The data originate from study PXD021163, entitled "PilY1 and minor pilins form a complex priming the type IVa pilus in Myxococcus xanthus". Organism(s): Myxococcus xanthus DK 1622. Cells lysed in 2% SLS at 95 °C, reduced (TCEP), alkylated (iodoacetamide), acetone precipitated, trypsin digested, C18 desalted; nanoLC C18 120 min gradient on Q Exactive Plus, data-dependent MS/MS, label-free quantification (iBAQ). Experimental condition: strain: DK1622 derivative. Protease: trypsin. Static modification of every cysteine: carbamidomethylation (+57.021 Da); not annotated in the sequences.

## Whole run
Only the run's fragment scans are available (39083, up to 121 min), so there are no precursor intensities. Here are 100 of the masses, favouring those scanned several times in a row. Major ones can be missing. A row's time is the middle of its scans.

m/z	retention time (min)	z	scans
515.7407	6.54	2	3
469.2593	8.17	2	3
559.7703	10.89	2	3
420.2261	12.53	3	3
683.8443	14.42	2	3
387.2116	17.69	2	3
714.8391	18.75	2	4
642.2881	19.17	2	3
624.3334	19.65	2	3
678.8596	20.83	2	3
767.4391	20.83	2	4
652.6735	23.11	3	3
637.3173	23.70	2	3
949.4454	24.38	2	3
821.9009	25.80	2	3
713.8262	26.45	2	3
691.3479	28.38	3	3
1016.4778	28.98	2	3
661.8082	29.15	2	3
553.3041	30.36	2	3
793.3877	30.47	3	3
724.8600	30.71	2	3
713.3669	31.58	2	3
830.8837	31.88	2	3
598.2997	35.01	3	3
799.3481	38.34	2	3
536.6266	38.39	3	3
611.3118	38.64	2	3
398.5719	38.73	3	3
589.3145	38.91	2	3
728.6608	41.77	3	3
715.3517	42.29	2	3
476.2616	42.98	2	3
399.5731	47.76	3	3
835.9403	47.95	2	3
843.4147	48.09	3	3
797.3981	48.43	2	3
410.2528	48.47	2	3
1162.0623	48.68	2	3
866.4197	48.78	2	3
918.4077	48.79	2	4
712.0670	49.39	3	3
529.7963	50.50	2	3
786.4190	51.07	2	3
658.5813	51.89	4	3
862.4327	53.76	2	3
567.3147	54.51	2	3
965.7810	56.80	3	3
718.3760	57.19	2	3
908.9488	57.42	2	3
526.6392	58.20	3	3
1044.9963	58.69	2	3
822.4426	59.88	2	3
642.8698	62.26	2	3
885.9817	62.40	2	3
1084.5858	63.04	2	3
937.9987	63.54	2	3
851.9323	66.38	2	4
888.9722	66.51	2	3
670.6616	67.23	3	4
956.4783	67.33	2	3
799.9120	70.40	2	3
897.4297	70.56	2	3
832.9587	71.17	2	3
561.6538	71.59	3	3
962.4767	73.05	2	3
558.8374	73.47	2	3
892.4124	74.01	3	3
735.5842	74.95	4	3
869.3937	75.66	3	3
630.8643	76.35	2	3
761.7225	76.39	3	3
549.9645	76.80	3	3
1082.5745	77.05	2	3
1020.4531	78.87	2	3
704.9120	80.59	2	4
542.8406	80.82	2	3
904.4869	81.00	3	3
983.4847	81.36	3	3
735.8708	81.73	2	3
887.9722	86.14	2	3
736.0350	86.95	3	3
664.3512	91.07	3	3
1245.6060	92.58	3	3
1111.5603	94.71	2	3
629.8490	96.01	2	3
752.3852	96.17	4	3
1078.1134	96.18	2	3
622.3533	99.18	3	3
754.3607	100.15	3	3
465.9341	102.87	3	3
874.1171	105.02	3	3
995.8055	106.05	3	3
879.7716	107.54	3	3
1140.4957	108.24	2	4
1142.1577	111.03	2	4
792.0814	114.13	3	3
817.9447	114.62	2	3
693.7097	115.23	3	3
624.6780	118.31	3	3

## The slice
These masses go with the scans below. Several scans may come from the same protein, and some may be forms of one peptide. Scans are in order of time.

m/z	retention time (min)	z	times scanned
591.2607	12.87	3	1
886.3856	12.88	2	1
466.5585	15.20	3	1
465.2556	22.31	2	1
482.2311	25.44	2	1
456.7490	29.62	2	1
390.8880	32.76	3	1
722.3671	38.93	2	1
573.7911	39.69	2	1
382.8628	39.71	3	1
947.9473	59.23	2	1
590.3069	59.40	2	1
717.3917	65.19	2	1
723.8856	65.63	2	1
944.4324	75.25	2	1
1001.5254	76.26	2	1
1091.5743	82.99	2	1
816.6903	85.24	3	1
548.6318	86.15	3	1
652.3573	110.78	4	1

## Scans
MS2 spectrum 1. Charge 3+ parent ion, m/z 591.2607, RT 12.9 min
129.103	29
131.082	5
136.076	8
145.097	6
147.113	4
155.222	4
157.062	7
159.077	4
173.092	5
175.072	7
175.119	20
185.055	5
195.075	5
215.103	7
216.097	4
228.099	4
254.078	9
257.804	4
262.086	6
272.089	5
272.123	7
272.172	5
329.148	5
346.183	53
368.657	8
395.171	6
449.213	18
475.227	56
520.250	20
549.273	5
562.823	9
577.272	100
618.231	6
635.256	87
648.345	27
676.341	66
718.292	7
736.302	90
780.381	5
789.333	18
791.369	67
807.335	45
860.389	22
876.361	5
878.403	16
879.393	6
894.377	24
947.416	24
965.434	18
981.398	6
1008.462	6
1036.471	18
Assigned peaks: 131.082 is SA-28 internal | 136.076 is Imm-Y | 145.097 is AT-28 internal | 157.062 is SS-18 internal | 159.077 is SA internal | 173.092 is AT internal | 175.072 is SS internal | 175.119 is y1 | 215.103 is VD internal | 262.086 is TC internal | 272.123 is GVD internal | 346.183 is y3 | 368.657 is y6^2 | 395.171 is y7-18^2 | 449.213 is b3 | 475.227 is y4 | 520.250 is b4 | 577.272 is b5 | 618.231 is y5-17 | 635.256 is y5 | 648.345 is a6 | 676.341 is b6 | 718.292 is y6-18 | 736.302 is y6 | 789.333 is y7-18 | 791.369 is b7 | 807.335 is y7 | 860.389 is b8-18 | 876.361 is y8-18 | 878.403 is b8 | 894.377 is y8 | 947.416 is b9-18 | 965.434 is b9 | 981.398 is y9 | 1036.471 is b10
Call: RYEAGVDSSATCEGNR - 99%

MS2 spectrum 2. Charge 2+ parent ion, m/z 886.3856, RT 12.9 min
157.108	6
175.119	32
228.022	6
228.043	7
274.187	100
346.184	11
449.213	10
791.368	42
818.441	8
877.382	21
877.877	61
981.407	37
The same neutral mass as scan 1, at another charge and at about the same time. The peaks in common include that scan's b3, b7, y1, y3 and y9.
Assigned peaks: 157.108 is y1-18 | 175.119 is y1 | 346.184 is y3 | 449.213 is b3 | 791.368 is b7 | 877.382 is parent-18^2 | 877.877 is parent-17^2 | 981.407 is y9
Call: RYEAGVDSSATCEGNR - 90%

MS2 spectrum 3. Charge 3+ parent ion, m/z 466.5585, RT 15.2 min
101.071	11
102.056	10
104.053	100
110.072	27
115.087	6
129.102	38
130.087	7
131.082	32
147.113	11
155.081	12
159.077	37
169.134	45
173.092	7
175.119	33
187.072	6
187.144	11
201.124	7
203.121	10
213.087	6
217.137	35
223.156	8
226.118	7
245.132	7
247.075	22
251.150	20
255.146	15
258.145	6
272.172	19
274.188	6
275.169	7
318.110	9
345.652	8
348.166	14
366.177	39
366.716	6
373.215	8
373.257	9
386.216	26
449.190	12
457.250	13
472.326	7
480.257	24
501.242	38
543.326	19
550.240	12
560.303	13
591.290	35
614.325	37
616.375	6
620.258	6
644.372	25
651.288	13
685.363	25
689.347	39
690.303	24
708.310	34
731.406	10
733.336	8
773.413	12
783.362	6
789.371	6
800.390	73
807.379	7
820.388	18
Assigned peaks: 101.071 is Imm-Q | 110.072 is Imm-H | 175.119 is y1 | 223.156 is a2 | 251.150 is b2 | 258.145 is VGT internal | 345.652 is y6-18^2 | 348.166 is b3-18 | 366.177 is b3 | 449.190 is y3 | 550.240 is y4 | 591.290 is b5 | 651.288 is y5 | 690.303 is y6-18 | 708.310 is y6 | 789.371 is y7-18 | 807.379 is y7
Call: HLDPQVGTTCNR - 99%
Probable co-eluting peptide: QADGSVVVR (2+), giving 274.188 is y2 | 373.257 is y3 | 472.326 is y4 | 616.375 is y6 | 731.406 is y7

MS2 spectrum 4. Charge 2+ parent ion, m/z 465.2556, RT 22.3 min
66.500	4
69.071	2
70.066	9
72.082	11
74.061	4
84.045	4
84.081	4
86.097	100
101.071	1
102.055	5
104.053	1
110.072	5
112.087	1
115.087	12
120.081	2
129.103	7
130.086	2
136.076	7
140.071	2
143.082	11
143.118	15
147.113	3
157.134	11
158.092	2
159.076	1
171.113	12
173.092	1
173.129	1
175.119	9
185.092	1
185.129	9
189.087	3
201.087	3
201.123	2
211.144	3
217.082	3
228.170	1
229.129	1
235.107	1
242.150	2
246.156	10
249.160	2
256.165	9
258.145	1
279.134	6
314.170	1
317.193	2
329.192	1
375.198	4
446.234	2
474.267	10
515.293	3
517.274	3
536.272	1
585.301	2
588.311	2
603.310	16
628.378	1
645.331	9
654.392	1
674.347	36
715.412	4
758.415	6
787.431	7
Assigned peaks: 72.082 is Imm-V | 84.045 is Imm-E-18 | 86.097 is Imm-L/I | 102.055 is Imm-E | 112.087 is Imm-R-17 | 115.087 is a2 | 143.082 is b2 | 157.134 is AI-28 internal | 158.092 is y1-17 | 173.092 is AE-28 internal | 175.119 is y1 | 185.129 is AI internal | 201.087 is AE internal | 228.170 is a3 | 229.129 is y2-17 | 246.156 is y2 | 256.165 is b3 | 314.170 is IAE internal | 375.198 is y3 | 474.267 is y4 | 585.301 is y5-18 | 603.310 is y5 | 674.347 is y6 | 787.431 is y7
Call: AAIAEVEAR - 99%
Probable co-eluting peptide: AVLGAAEAAR (2+), giving 171.113 is b2 | 317.193 is y3 | 446.234 is y4 | 517.274 is y5 | 588.311 is y6 | 645.331 is y7 | 758.415 is y8

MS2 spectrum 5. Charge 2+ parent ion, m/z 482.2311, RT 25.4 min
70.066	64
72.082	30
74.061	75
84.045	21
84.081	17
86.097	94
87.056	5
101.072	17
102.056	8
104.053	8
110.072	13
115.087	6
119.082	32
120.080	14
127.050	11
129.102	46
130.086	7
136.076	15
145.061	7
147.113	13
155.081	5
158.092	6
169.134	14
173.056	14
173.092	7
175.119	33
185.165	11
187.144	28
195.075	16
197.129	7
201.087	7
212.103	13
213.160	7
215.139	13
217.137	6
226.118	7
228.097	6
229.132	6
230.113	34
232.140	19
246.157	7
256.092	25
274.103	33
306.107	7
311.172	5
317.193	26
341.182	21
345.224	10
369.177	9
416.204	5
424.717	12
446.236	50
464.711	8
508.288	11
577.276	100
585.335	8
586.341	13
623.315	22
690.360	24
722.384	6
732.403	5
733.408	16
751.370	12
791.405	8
Assigned peaks: 74.061 is Imm-T | 84.045 is Imm-E-18 | 86.097 is Imm-L/I | 102.056 is Imm-E | 104.053 is Imm-M | 145.061 is a2 | 158.092 is y1-17 | 173.056 is b2 | 175.119 is y1 | 229.132 is y2-17 | 246.157 is y2 | 256.092 is b3-18 | 274.103 is b3 | 317.193 is y3 | 369.177 is b4-18 | 446.236 is y4 | 577.276 is y5 | 690.360 is y6 | 791.405 is y7
Call: GDTLMEAAR - 99%
Probable co-eluting peptide: NPQDYLGR (2+), giving 212.103 is b2 | 232.140 is y2 | 345.224 is y3 | 508.288 is y4 | 623.315 is y5 | 751.370 is y6

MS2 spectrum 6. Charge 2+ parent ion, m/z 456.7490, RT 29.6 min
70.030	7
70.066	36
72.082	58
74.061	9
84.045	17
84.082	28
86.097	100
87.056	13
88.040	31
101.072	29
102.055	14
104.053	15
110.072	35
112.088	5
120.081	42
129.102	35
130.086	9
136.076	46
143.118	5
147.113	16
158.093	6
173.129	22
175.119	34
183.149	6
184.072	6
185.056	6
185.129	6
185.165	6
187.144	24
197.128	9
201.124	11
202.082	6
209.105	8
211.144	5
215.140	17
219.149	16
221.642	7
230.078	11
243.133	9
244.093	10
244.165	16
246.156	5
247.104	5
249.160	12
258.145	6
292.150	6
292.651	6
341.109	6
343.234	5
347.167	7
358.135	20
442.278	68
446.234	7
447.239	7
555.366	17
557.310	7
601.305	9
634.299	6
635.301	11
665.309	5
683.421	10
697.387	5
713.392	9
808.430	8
Assigned peaks: 70.066 is Imm-P | 84.045 is Imm-Q-17 | 86.097 is Imm-L/I | 87.056 is a1 | 88.040 is Imm-D | 101.072 is Imm-Q | 112.088 is Imm-R-17 | 158.093 is y1-17 | 175.119 is y1 | 202.082 is a2 | 221.642 is y4^2 | 230.078 is b2 | 341.109 is b3-17 | 358.135 is b3 | 442.278 is y4 | 555.366 is y5 | 683.421 is y6
Call: NDQLPLGR - 98%

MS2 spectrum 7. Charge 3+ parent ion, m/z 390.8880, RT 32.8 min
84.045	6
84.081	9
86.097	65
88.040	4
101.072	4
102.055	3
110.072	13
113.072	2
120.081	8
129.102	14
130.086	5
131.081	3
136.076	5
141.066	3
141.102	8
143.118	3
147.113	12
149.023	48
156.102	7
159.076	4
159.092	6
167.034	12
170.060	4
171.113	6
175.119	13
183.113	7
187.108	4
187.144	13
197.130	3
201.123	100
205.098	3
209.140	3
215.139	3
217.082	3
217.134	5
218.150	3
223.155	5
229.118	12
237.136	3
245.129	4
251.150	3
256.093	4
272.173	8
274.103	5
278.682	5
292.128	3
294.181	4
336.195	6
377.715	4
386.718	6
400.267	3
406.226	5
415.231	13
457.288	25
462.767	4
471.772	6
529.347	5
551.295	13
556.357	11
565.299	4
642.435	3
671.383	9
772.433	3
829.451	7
Assigned peaks: 84.081 is Imm-K-17 | 86.097 is Imm-L/I | 88.040 is a1 | 131.081 is GT-28 internal | 141.066 is GT-18 internal | 143.118 is LG-28 internal | 159.076 is GT internal | 171.113 is LG internal | 175.119 is y1 | 201.123 is a2 | 217.082 is TD internal | 229.118 is b2 | 256.093 is GTD-18 internal | 272.173 is y2 | 274.103 is GTD internal | 278.682 is y5^2 | 336.195 is y6^2 | 377.715 is y7-18^2 | 386.718 is y7^2 | 400.267 is y3 | 406.226 is y8-18^2 | 415.231 is y8^2 | 457.288 is y4 | 462.767 is y9-18^2 | 471.772 is y9^2 | 556.357 is y5 | 671.383 is y6 | 772.433 is y7 | 829.451 is y8
Call: DILGTDVGKPR - 99%

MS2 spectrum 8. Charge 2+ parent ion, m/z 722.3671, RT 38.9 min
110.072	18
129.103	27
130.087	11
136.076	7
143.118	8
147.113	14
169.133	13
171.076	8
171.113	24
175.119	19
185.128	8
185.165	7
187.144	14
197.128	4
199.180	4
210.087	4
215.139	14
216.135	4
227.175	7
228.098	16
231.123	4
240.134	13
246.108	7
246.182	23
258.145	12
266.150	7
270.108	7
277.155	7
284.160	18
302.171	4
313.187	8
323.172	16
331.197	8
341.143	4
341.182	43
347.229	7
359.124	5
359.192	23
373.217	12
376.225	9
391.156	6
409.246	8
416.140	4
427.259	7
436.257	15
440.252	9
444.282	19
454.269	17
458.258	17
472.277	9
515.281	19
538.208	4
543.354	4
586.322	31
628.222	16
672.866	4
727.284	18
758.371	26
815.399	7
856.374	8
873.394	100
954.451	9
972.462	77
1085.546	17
Assigned peaks: 129.103 is y1-18 | 130.087 is y1-17 | 143.118 is a2 | 147.113 is y1 | 171.113 is b2 | 187.144 is TL-28 internal | 197.128 is TL-18 internal | 215.139 is TL internal | 228.098 is GST-18 internal | 240.134 is b3-18 | 246.108 is GST internal | 246.182 is y2 | 258.145 is b3 | 270.108 is GPD internal | 284.160 is STL-18 internal | 302.171 is STL internal | 331.197 is a4 | 341.143 is DAGP internal | 341.182 is b4-18 | 359.192 is b4 | 440.252 is y4-18 | 444.282 is a5 | 454.269 is b5-18 | 458.258 is y4 | 472.277 is b5 | 515.281 is y5 | 586.322 is y6 | 758.371 is y8 | 856.374 is y9-17 | 873.394 is y9 | 954.451 is y10-18 | 972.462 is y10 | 1085.546 is y11
Call: LGSTLVDGDAGPDVK - 99%

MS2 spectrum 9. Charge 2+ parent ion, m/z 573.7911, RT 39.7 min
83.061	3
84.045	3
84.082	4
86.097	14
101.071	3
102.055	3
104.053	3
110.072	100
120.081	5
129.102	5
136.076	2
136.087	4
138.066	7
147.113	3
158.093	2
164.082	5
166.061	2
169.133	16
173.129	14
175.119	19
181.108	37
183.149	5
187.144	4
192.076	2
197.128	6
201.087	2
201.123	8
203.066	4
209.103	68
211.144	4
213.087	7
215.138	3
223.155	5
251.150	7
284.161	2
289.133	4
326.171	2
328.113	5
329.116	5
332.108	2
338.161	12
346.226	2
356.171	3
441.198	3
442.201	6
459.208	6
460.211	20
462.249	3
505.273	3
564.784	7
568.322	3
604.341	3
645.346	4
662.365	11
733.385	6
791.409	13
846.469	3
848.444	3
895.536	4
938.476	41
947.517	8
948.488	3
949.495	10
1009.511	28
Assigned peaks: 84.045 is Imm-E-18 | 86.097 is Imm-L/I | 102.055 is Imm-E | 104.053 is Imm-M | 110.072 is Imm-H | 120.081 is Imm-F | 158.093 is y1-17 | 175.119 is y1 | 181.108 is a2 | 209.103 is b2 | 289.133 is y2-17 | 338.161 is b3-18 | 356.171 is b3 | 462.249 is y4 | 564.784 is parent-18^2 | 662.365 is y6 | 791.409 is y7 | 938.476 is y8 | 1009.511 is y9
Call: HAFESLGVMR - 99%
Probable co-eluting peptide: TVTLEVSSGVR (2+), giving 201.123 is b2 | 505.273 is y5 | 604.341 is y6 | 733.385 is y7 | 846.469 is y8 | 947.517 is y9

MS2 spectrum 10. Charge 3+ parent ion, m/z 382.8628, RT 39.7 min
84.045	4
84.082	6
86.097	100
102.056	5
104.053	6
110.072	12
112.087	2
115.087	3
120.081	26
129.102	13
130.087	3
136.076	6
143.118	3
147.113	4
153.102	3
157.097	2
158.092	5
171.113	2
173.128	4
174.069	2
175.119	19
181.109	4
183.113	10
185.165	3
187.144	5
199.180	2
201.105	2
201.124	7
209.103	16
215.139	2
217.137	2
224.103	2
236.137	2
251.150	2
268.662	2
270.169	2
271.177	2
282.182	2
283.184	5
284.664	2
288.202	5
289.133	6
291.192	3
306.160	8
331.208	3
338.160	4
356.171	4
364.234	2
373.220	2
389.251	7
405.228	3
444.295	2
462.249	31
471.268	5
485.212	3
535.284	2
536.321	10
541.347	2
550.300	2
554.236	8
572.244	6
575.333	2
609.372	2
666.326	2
The same neutral mass as scan 9, in a different charge state and at about the same time. Recurring here: that scan's b2, b3, y1 and y4.
Assigned peaks: 84.045 is Imm-E-18 | 86.097 is Imm-L/I | 102.056 is Imm-E | 104.053 is Imm-M | 110.072 is Imm-H | 112.087 is Imm-R-17 | 120.081 is Imm-F | 129.102 is GV-28 internal | 143.118 is LG-28 internal | 157.097 is GV internal | 158.092 is y1-17 | 171.113 is LG internal | 173.128 is SL-28 internal | 175.119 is y1 | 181.109 is a2 | 183.113 is SL-18 internal | 201.124 is SL internal | 209.103 is b2 | 289.133 is y2-17 | 306.160 is y2 | 338.160 is b3-18 | 356.171 is b3 | 405.228 is y3 | 462.249 is y4 | 485.212 is b4 | 554.236 is b5-18 | 572.244 is b5 | 575.333 is y5
Call: HAFESLGVMR - 99%

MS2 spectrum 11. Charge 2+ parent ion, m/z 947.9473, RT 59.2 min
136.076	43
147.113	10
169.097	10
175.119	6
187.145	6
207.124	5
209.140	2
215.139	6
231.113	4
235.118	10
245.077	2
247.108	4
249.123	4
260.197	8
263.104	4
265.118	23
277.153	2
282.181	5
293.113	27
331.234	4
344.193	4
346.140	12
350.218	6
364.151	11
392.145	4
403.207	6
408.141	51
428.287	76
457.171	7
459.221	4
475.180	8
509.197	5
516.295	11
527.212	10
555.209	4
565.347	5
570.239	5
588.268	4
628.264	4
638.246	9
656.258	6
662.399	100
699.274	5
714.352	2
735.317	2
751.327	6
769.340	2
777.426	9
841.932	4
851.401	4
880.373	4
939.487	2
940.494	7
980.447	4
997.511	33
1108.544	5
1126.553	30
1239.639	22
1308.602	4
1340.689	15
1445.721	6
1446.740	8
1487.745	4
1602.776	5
Assigned peaks: 136.076 is Imm-Y | 147.113 is y1 | 169.097 is PA internal | 187.145 is TL-28 internal | 207.124 is PH-28 internal | 215.139 is TL internal | 231.113 is FT-18 internal | 235.118 is PH internal | 245.077 is ED internal | 249.123 is FT internal | 260.197 is y2 | 263.104 is DF internal | 265.118 is a2 | 282.181 is PAI internal | 293.113 is b2 | 331.234 is y3 | 346.140 is DFT-18 internal | 364.151 is DFT internal | 392.145 is EDF internal | 403.207 is PHPA internal | 408.141 is b3 | 428.287 is y4 | 516.295 is PHPAI internal | 527.212 is a4 | 555.209 is b4 | 565.347 is y5 | 628.264 is a5 | 638.246 is b5-18 | 656.258 is b5 | 662.399 is y6 | 751.327 is b6-18 | 769.340 is b6 | 777.426 is y7 | 880.373 is b7-18 | 940.494 is y8 | 997.511 is y9 | 1108.544 is y10-18 | 1126.553 is y10 | 1239.639 is y11 | 1340.689 is y12 | 1487.745 is y13 | 1602.776 is y14
Call: YEDFTLEGYDPHPAIK - 99%

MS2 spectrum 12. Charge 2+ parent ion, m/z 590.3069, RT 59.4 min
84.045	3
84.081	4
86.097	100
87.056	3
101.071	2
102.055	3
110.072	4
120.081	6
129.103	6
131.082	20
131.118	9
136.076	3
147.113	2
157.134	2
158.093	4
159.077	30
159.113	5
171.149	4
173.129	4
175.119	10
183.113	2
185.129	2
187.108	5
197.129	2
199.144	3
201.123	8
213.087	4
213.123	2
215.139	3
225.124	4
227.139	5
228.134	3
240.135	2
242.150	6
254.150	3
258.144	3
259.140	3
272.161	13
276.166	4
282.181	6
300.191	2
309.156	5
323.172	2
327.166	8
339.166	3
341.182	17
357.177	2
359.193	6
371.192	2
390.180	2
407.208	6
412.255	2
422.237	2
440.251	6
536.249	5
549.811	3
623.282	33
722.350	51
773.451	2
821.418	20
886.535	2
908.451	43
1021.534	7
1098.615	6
Assigned peaks: 84.045 is Imm-E-18 | 86.097 is Imm-L/I | 102.055 is Imm-E | 131.082 is a2 | 157.134 is AL-28 internal | 158.093 is y1-17 | 159.077 is b2 | 159.113 is SV-28 internal | 171.149 is VV-28 internal | 173.129 is LS-28 internal | 175.119 is y1 | 183.113 is LS-18 internal | 185.129 is AL internal | 187.108 is SV internal | 199.144 is VV internal | 201.123 is LS internal | 254.150 is b3-18 | 259.140 is y2-17 | 272.161 is b3 | 276.166 is y2 | 282.181 is LSV-18 internal | 300.191 is LSV internal | 341.182 is b4-18 | 359.193 is b4 | 390.180 is y3-17 | 407.208 is y3 | 440.251 is b5-18 | 536.249 is y4 | 623.282 is y5 | 722.350 is y6 | 821.418 is y7 | 908.451 is y8 | 1021.534 is y9
Call: SALSVVSEMTR - 99%

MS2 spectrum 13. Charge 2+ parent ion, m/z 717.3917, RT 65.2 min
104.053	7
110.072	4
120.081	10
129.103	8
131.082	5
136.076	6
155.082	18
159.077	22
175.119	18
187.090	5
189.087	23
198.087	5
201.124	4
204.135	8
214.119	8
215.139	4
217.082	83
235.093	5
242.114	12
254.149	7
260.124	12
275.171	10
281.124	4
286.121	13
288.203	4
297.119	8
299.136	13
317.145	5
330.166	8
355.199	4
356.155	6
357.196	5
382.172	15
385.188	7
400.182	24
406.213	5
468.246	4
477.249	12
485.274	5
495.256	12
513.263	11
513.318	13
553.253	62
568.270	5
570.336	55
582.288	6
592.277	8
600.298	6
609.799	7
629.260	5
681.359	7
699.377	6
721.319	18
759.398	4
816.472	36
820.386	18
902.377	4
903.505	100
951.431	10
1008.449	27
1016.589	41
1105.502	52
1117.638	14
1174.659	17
Assigned peaks: 120.081 is Imm-F | 131.082 is a2 | 155.082 is GP internal | 159.077 is b2 | 175.119 is y1 | 201.124 is LS internal | 215.139 is TL internal | 242.114 is b3-18 | 260.124 is b3 | 288.203 is y2 | 299.136 is b4-18 | 317.145 is b4 | 400.182 is b5-18 | 513.263 is b6-18 | 513.318 is y4 | 570.336 is y5 | 600.298 is b7-18 | 816.472 is y7 | 903.505 is y8 | 1016.589 is y9 | 1117.638 is y10 | 1174.659 is y11
Call: TGTGTLSVFGPQLR - 99%
Probable co-eluting peptide: SELPGMVEDAMAGK (2+), giving 204.135 is y2 | 217.082 is b2 | 275.171 is y3 | 330.166 is b3 | 406.213 is y4 | 477.249 is y5 | 592.277 is y6 | 721.319 is y7 | 820.386 is y8 | 951.431 is y9 | 1008.449 is y10 | 1105.502 is y11

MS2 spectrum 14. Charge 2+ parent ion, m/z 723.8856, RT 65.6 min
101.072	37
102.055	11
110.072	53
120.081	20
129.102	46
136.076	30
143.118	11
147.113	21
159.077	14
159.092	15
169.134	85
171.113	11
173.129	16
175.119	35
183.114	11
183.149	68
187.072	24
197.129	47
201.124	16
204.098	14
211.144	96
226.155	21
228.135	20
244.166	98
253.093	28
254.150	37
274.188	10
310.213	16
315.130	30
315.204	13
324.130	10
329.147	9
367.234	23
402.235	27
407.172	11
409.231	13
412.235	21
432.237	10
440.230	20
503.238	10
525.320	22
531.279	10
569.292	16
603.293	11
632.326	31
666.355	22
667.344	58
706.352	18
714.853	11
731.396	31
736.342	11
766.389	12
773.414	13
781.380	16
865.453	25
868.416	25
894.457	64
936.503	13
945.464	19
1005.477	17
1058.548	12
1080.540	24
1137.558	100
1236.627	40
Assigned peaks: 102.055 is Imm-E | 129.102 is y1-18 | 136.076 is Imm-Y | 147.113 is y1 | 159.077 is SA internal | 159.092 is Imm-W | 169.134 is PV-28 internal | 173.129 is VT-28 internal | 183.114 is VT-18 internal | 183.149 is a2 | 197.129 is PV internal | 201.124 is VT internal | 211.144 is b2 | 226.155 is y2-18 | 244.166 is y2 | 254.150 is PVG internal | 310.213 is b3 | 315.204 is y3 | 367.234 is b4 | 402.235 is y4 | 407.172 is GWY internal | 440.230 is PVGW internal | 531.279 is y5 | 603.293 is PVGWY internal | 632.326 is y6 | 667.344 is y12^2 | 731.396 is y7 | 894.457 is y8 | 1080.540 is y9 | 1137.558 is y10 | 1236.627 is y11
Call: LPVGWYVTESAPK - 99%
Probable co-eluting peptide: DAQVLGLSTDSEFVHHAWR (3+), giving 175.119 is y1 | 187.072 is b2 | 315.130 is b3 | 432.237 is y3 | 569.292 is y4 | 706.352 is y5

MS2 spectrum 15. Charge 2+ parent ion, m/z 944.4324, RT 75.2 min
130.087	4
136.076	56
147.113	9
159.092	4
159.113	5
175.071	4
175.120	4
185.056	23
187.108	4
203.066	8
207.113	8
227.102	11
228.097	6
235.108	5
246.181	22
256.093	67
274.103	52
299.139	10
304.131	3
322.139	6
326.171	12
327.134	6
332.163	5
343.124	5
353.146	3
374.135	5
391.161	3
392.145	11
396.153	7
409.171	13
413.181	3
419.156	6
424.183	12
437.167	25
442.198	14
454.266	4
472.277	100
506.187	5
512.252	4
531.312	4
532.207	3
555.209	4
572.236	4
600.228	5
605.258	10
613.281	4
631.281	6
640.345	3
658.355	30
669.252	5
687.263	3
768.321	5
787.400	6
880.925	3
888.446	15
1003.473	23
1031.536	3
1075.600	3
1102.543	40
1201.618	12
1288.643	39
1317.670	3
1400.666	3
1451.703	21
Assigned peaks: 130.087 is y1-17 | 136.076 is Imm-Y | 147.113 is y1 | 159.092 is Imm-W | 159.113 is SV-28 internal | 175.071 is a2 | 185.056 is b2-18 | 187.108 is SV internal | 203.066 is b2 | 207.113 is AY-28 internal | 227.102 is PE internal | 235.108 is AY internal | 246.181 is y2 | 256.093 is b3-18 | 274.103 is b3 | 299.139 is YY-28 internal | 304.131 is SAY-18 internal | 322.139 is SAY internal | 326.171 is PEV internal | 327.134 is YY internal | 409.171 is a4 | 413.181 is EWP internal | 419.156 is b4-18 | 437.167 is b4 | 454.266 is y4-18 | 472.277 is y4 | 512.252 is WPEV internal | 532.207 is DTEW internal | 572.236 is a5 | 600.228 is b5 | 640.345 is y5-18 | 658.355 is y5 | 669.252 is b6-18 | 687.263 is b6 | 768.321 is b7-18 | 787.400 is y6 | 888.446 is y7 | 1003.473 is y8 | 1102.543 is y9 | 1201.618 is y10 | 1288.643 is y11 | 1451.703 is y12
Call: DSAYYSVVDTEWPEVK - 99%

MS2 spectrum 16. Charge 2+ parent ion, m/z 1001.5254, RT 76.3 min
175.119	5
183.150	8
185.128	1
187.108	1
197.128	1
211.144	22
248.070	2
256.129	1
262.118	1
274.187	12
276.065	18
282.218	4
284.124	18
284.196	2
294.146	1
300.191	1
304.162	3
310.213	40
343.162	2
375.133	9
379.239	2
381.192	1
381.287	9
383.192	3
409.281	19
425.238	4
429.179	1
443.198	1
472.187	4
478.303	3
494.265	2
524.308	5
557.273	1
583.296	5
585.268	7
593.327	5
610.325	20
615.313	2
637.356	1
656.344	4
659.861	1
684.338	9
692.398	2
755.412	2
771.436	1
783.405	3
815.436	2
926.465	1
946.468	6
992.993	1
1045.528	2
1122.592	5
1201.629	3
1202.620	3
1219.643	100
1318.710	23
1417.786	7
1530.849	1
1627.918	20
Assigned peaks: 175.119 is y1 | 183.150 is PL-28 internal | 197.128 is VP internal | 211.144 is PL internal | 248.070 is a2 | 274.187 is y2 | 276.065 is b2 | 310.213 is VPL internal | 375.133 is b3 | 409.281 is VPLV internal | 472.187 is b4 | 557.273 is a5 | 583.296 is y5 | 585.268 is b5 | 610.325 is y11^2 | 637.356 is PPVTLE internal | 656.344 is a6 | 659.861 is y12^2 | 684.338 is b6 | 755.412 is a7 | 783.405 is b7 | 926.465 is y8 | 1122.592 is y10 | 1201.629 is y11-18 | 1202.620 is y11-17 | 1219.643 is y11 | 1318.710 is y12 | 1417.786 is y13 | 1627.918 is y15
Call: DCVPLVVPPVTLEGHDVR - 99%

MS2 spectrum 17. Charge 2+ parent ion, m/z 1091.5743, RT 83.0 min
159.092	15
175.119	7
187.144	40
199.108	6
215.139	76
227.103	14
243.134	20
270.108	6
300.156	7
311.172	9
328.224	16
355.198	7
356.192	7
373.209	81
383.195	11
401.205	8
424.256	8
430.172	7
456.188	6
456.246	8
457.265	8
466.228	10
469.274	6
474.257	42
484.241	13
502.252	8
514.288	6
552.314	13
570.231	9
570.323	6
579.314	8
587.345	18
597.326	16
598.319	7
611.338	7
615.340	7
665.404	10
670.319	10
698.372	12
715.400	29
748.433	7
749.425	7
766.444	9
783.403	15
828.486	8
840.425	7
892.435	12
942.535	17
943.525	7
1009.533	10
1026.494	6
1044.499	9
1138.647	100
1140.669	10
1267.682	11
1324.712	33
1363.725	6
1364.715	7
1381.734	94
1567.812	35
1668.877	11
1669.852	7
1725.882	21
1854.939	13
Assigned peaks: 159.092 is Imm-W | 187.144 is a2 | 199.108 is TP internal | 215.139 is b2 | 227.103 is EP internal | 243.134 is IE internal | 300.156 is IEG internal | 311.172 is PVN internal | 328.224 is b3 | 355.198 is y3-18 | 356.192 is NIQ internal | 373.209 is y3 | 383.195 is GEPV internal | 401.205 is IEGT internal | 424.256 is PVNI internal | 430.172 is WGGE internal | 456.246 is y4-18 | 457.265 is b4 | 469.274 is NIQL internal | 474.257 is y4 | 514.288 is b5 | 552.314 is PVNIQ internal | 587.345 is y5 | 597.326 is b6-18 | 615.340 is b6 | 665.404 is PVNIQL internal | 698.372 is y6-17 | 715.400 is y6 | 783.403 is b7-18 | 828.486 is y7 | 840.425 is b8-18 | 942.535 is y8 | 1026.494 is b10-18 | 1044.499 is b10 | 1138.647 is y10 | 1267.682 is y11 | 1324.712 is y12 | 1363.725 is y13-18 | 1364.715 is y13-17 | 1381.734 is y13 | 1567.812 is y14 | 1725.882 is y16 | 1854.939 is y17
Call: TLIEGTWGGEPVNIQLTPEK - 99%

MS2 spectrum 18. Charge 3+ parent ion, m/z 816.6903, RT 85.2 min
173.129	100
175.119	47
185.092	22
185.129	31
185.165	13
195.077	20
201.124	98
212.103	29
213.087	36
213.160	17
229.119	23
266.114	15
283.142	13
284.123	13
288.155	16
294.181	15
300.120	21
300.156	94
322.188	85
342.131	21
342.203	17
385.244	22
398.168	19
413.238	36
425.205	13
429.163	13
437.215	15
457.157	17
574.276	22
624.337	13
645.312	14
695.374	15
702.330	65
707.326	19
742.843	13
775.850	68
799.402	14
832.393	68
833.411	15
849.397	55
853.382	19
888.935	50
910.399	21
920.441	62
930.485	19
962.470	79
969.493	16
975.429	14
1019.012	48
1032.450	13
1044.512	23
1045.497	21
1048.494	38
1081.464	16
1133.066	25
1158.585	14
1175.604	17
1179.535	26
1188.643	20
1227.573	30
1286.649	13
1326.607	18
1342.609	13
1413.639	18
Assigned peaks: 173.129 is a2 | 175.119 is y1 | 201.124 is b2 | 288.155 is b3 | 300.120 is SPD internal | 322.188 is y2 | 342.131 is PDE internal | 425.205 is y7^2 | 429.163 is SPDE internal | 437.215 is y3 | 457.157 is PDEN[Deamidated] internal | 574.276 is y4 | 645.312 is y5 | 702.330 is y6 | 742.843 is y13^2 | 849.397 is y7 | 910.399 is y16^2 | 920.441 is y8 | 1048.494 is y9 | 1179.535 is y10 | 1326.607 is y11
Call: SLSPDEN[Deamidated]GYGTFMQAFGAHDFR - 70%; alternatively other - 30%

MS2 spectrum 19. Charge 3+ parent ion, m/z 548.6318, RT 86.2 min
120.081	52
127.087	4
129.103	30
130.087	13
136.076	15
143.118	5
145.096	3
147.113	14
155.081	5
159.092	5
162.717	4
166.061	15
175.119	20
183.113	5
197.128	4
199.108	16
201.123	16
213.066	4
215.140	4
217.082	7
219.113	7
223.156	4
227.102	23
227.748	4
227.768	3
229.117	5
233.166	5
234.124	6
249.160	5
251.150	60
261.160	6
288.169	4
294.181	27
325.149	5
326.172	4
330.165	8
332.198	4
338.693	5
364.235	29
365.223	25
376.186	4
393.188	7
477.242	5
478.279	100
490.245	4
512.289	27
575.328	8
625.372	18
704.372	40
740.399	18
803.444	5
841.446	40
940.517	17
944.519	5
Assigned peaks: 120.081 is Imm-F | 129.103 is y1-18 | 130.087 is y1-17 | 147.113 is y1 | 183.113 is y3^2 | 199.108 is PE-28 internal | 201.123 is VT internal | 217.082 is TD internal | 219.113 is FA internal | 223.156 is a2 | 227.102 is PE internal | 229.117 is EV internal | 233.166 is LF-28 internal | 251.150 is b2 | 261.160 is LF internal | 288.169 is b5^2 | 294.181 is y2 | 326.172 is PEV internal | 330.165 is EVT internal | 332.198 is LFA internal | 364.235 is b3 | 365.223 is y3 | 376.186 is DLF internal | 478.279 is b4 | 512.289 is y4 | 575.328 is b5 | 625.372 is y5 | 704.372 is b6 | 740.399 is y6 | 803.444 is b7 | 841.446 is y7 | 940.517 is y8
Call: IHINPEVTDLFAFK - 99%

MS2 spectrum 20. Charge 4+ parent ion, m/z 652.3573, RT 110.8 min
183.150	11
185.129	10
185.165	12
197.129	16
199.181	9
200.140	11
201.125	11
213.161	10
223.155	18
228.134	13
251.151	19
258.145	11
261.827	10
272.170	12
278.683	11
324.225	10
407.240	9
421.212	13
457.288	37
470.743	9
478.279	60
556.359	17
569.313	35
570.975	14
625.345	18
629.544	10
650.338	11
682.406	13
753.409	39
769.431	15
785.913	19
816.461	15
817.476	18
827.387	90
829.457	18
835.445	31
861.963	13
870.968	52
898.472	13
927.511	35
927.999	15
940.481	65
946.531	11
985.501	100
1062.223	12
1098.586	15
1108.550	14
Compared with scan 7, this peptide measures about 1435.76 Da heavier. Shared peaks include that scan's y2, y4, y5, y5^2 and y8.
Assigned peaks: 185.129 is IA internal | 223.155 is a2 | 228.134 is GVA internal | 251.151 is b2 | 258.145 is y7^3 | 272.170 is y2 | 278.683 is y5^2 | 407.240 is b4 | 457.288 is y4 | 478.279 is b5 | 556.359 is y5 | 625.345 is b6 | 753.409 is b7 | 769.431 is y14-17^2 | 829.457 is y8 | 835.445 is y15^2 | 861.963 is y16-18^2 | 870.968 is y16^2 | 927.511 is y17^2
Call: HLGVAFQIADDIRDILGTDVGKPR - 99%

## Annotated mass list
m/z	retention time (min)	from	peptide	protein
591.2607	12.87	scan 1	RYEAGVDSSATCEGNR	Conserved domain protein (Q1DC59)
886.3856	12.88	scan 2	RYEAGVDSSATCEGNR	Conserved domain protein (Q1DC59)
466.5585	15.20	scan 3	HLDPQVGTTCNR	Conserved domain protein (Q1DC59)
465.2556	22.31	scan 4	AAIAEVEAR	Polyprenyl synthase family protein (Q1D658)
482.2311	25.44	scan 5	GDTLMEAAR	Polyprenyl synthase family protein (Q1D658)
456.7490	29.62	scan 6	NDQLPLGR	Conserved domain protein (Q1DC59)
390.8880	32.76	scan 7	DILGTDVGKPR	Polyprenyl synthase family protein (Q1D658)
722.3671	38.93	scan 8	LGSTLVDGDAGPDVK	Polyprenyl synthase family protein (Q1D658)
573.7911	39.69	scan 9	HAFESLGVMR	Acetyltransferase, GNAT family (Q1DDF0)
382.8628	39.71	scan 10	HAFESLGVMR	Acetyltransferase, GNAT family (Q1DDF0)
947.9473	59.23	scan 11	YEDFTLEGYDPHPAIK	thyA
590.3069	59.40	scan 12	SALSVVSEMTR	Polyprenyl synthase family protein (Q1D658)
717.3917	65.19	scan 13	TGTGTLSVFGPQLR	thyA
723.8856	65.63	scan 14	LPVGWYVTESAPK	Conserved domain protein (Q1DC59)
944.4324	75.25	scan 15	DSAYYSVVDTEWPEVK	Acetyltransferase, GNAT family (Q1DDF0)
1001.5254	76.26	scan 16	DCVPLVVPPVTLEGHDVR	Acetyltransferase, GNAT family (Q1DDF0)
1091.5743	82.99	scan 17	TLIEGTWGGEPVNIQLTPEK	Conserved domain protein (Q1DC59)
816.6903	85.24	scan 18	SLSPDEN[Deamidated]GYGTFMQAFGAHDFR (uncertain)	Conserved domain protein (Q1DC59), if the peptide is right
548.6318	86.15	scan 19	IHINPEVTDLFAFK	thyA
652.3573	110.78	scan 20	HLGVAFQIADDIRDILGTDVGKPR	Polyprenyl synthase family protein (Q1D658)

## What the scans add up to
- Scans 1, 2, 3, 6, 14 and 17: 5 peptides of Conserved domain protein (MXAN_1512, Q1DC59). These scans cover residues 30-58, 207-214, 274-293 and 308-319 of its 390 residues. Scan 18 may belong here too.
- Scans 4, 5, 7, 8, 12 and 20: 6 peptides of Polyprenyl synthase family protein (MXAN_3678, Q1D658). These scans cover residues 18-41, 138-157 and 205-228 of its 332 residues.
- Scans 9, 10, 15 and 16: 3 peptides of Acetyltransferase, GNAT family (MXAN_1062, Q1DDF0). These scans cover residues 15-32, 138-147 and 187-202 of its 216 residues.
- Scans 11, 13 and 19: 3 peptides of Thymidylate synthase (thyA, Q1CZU4). These scans cover residues 25-38 and 233-262 of its 267 residues.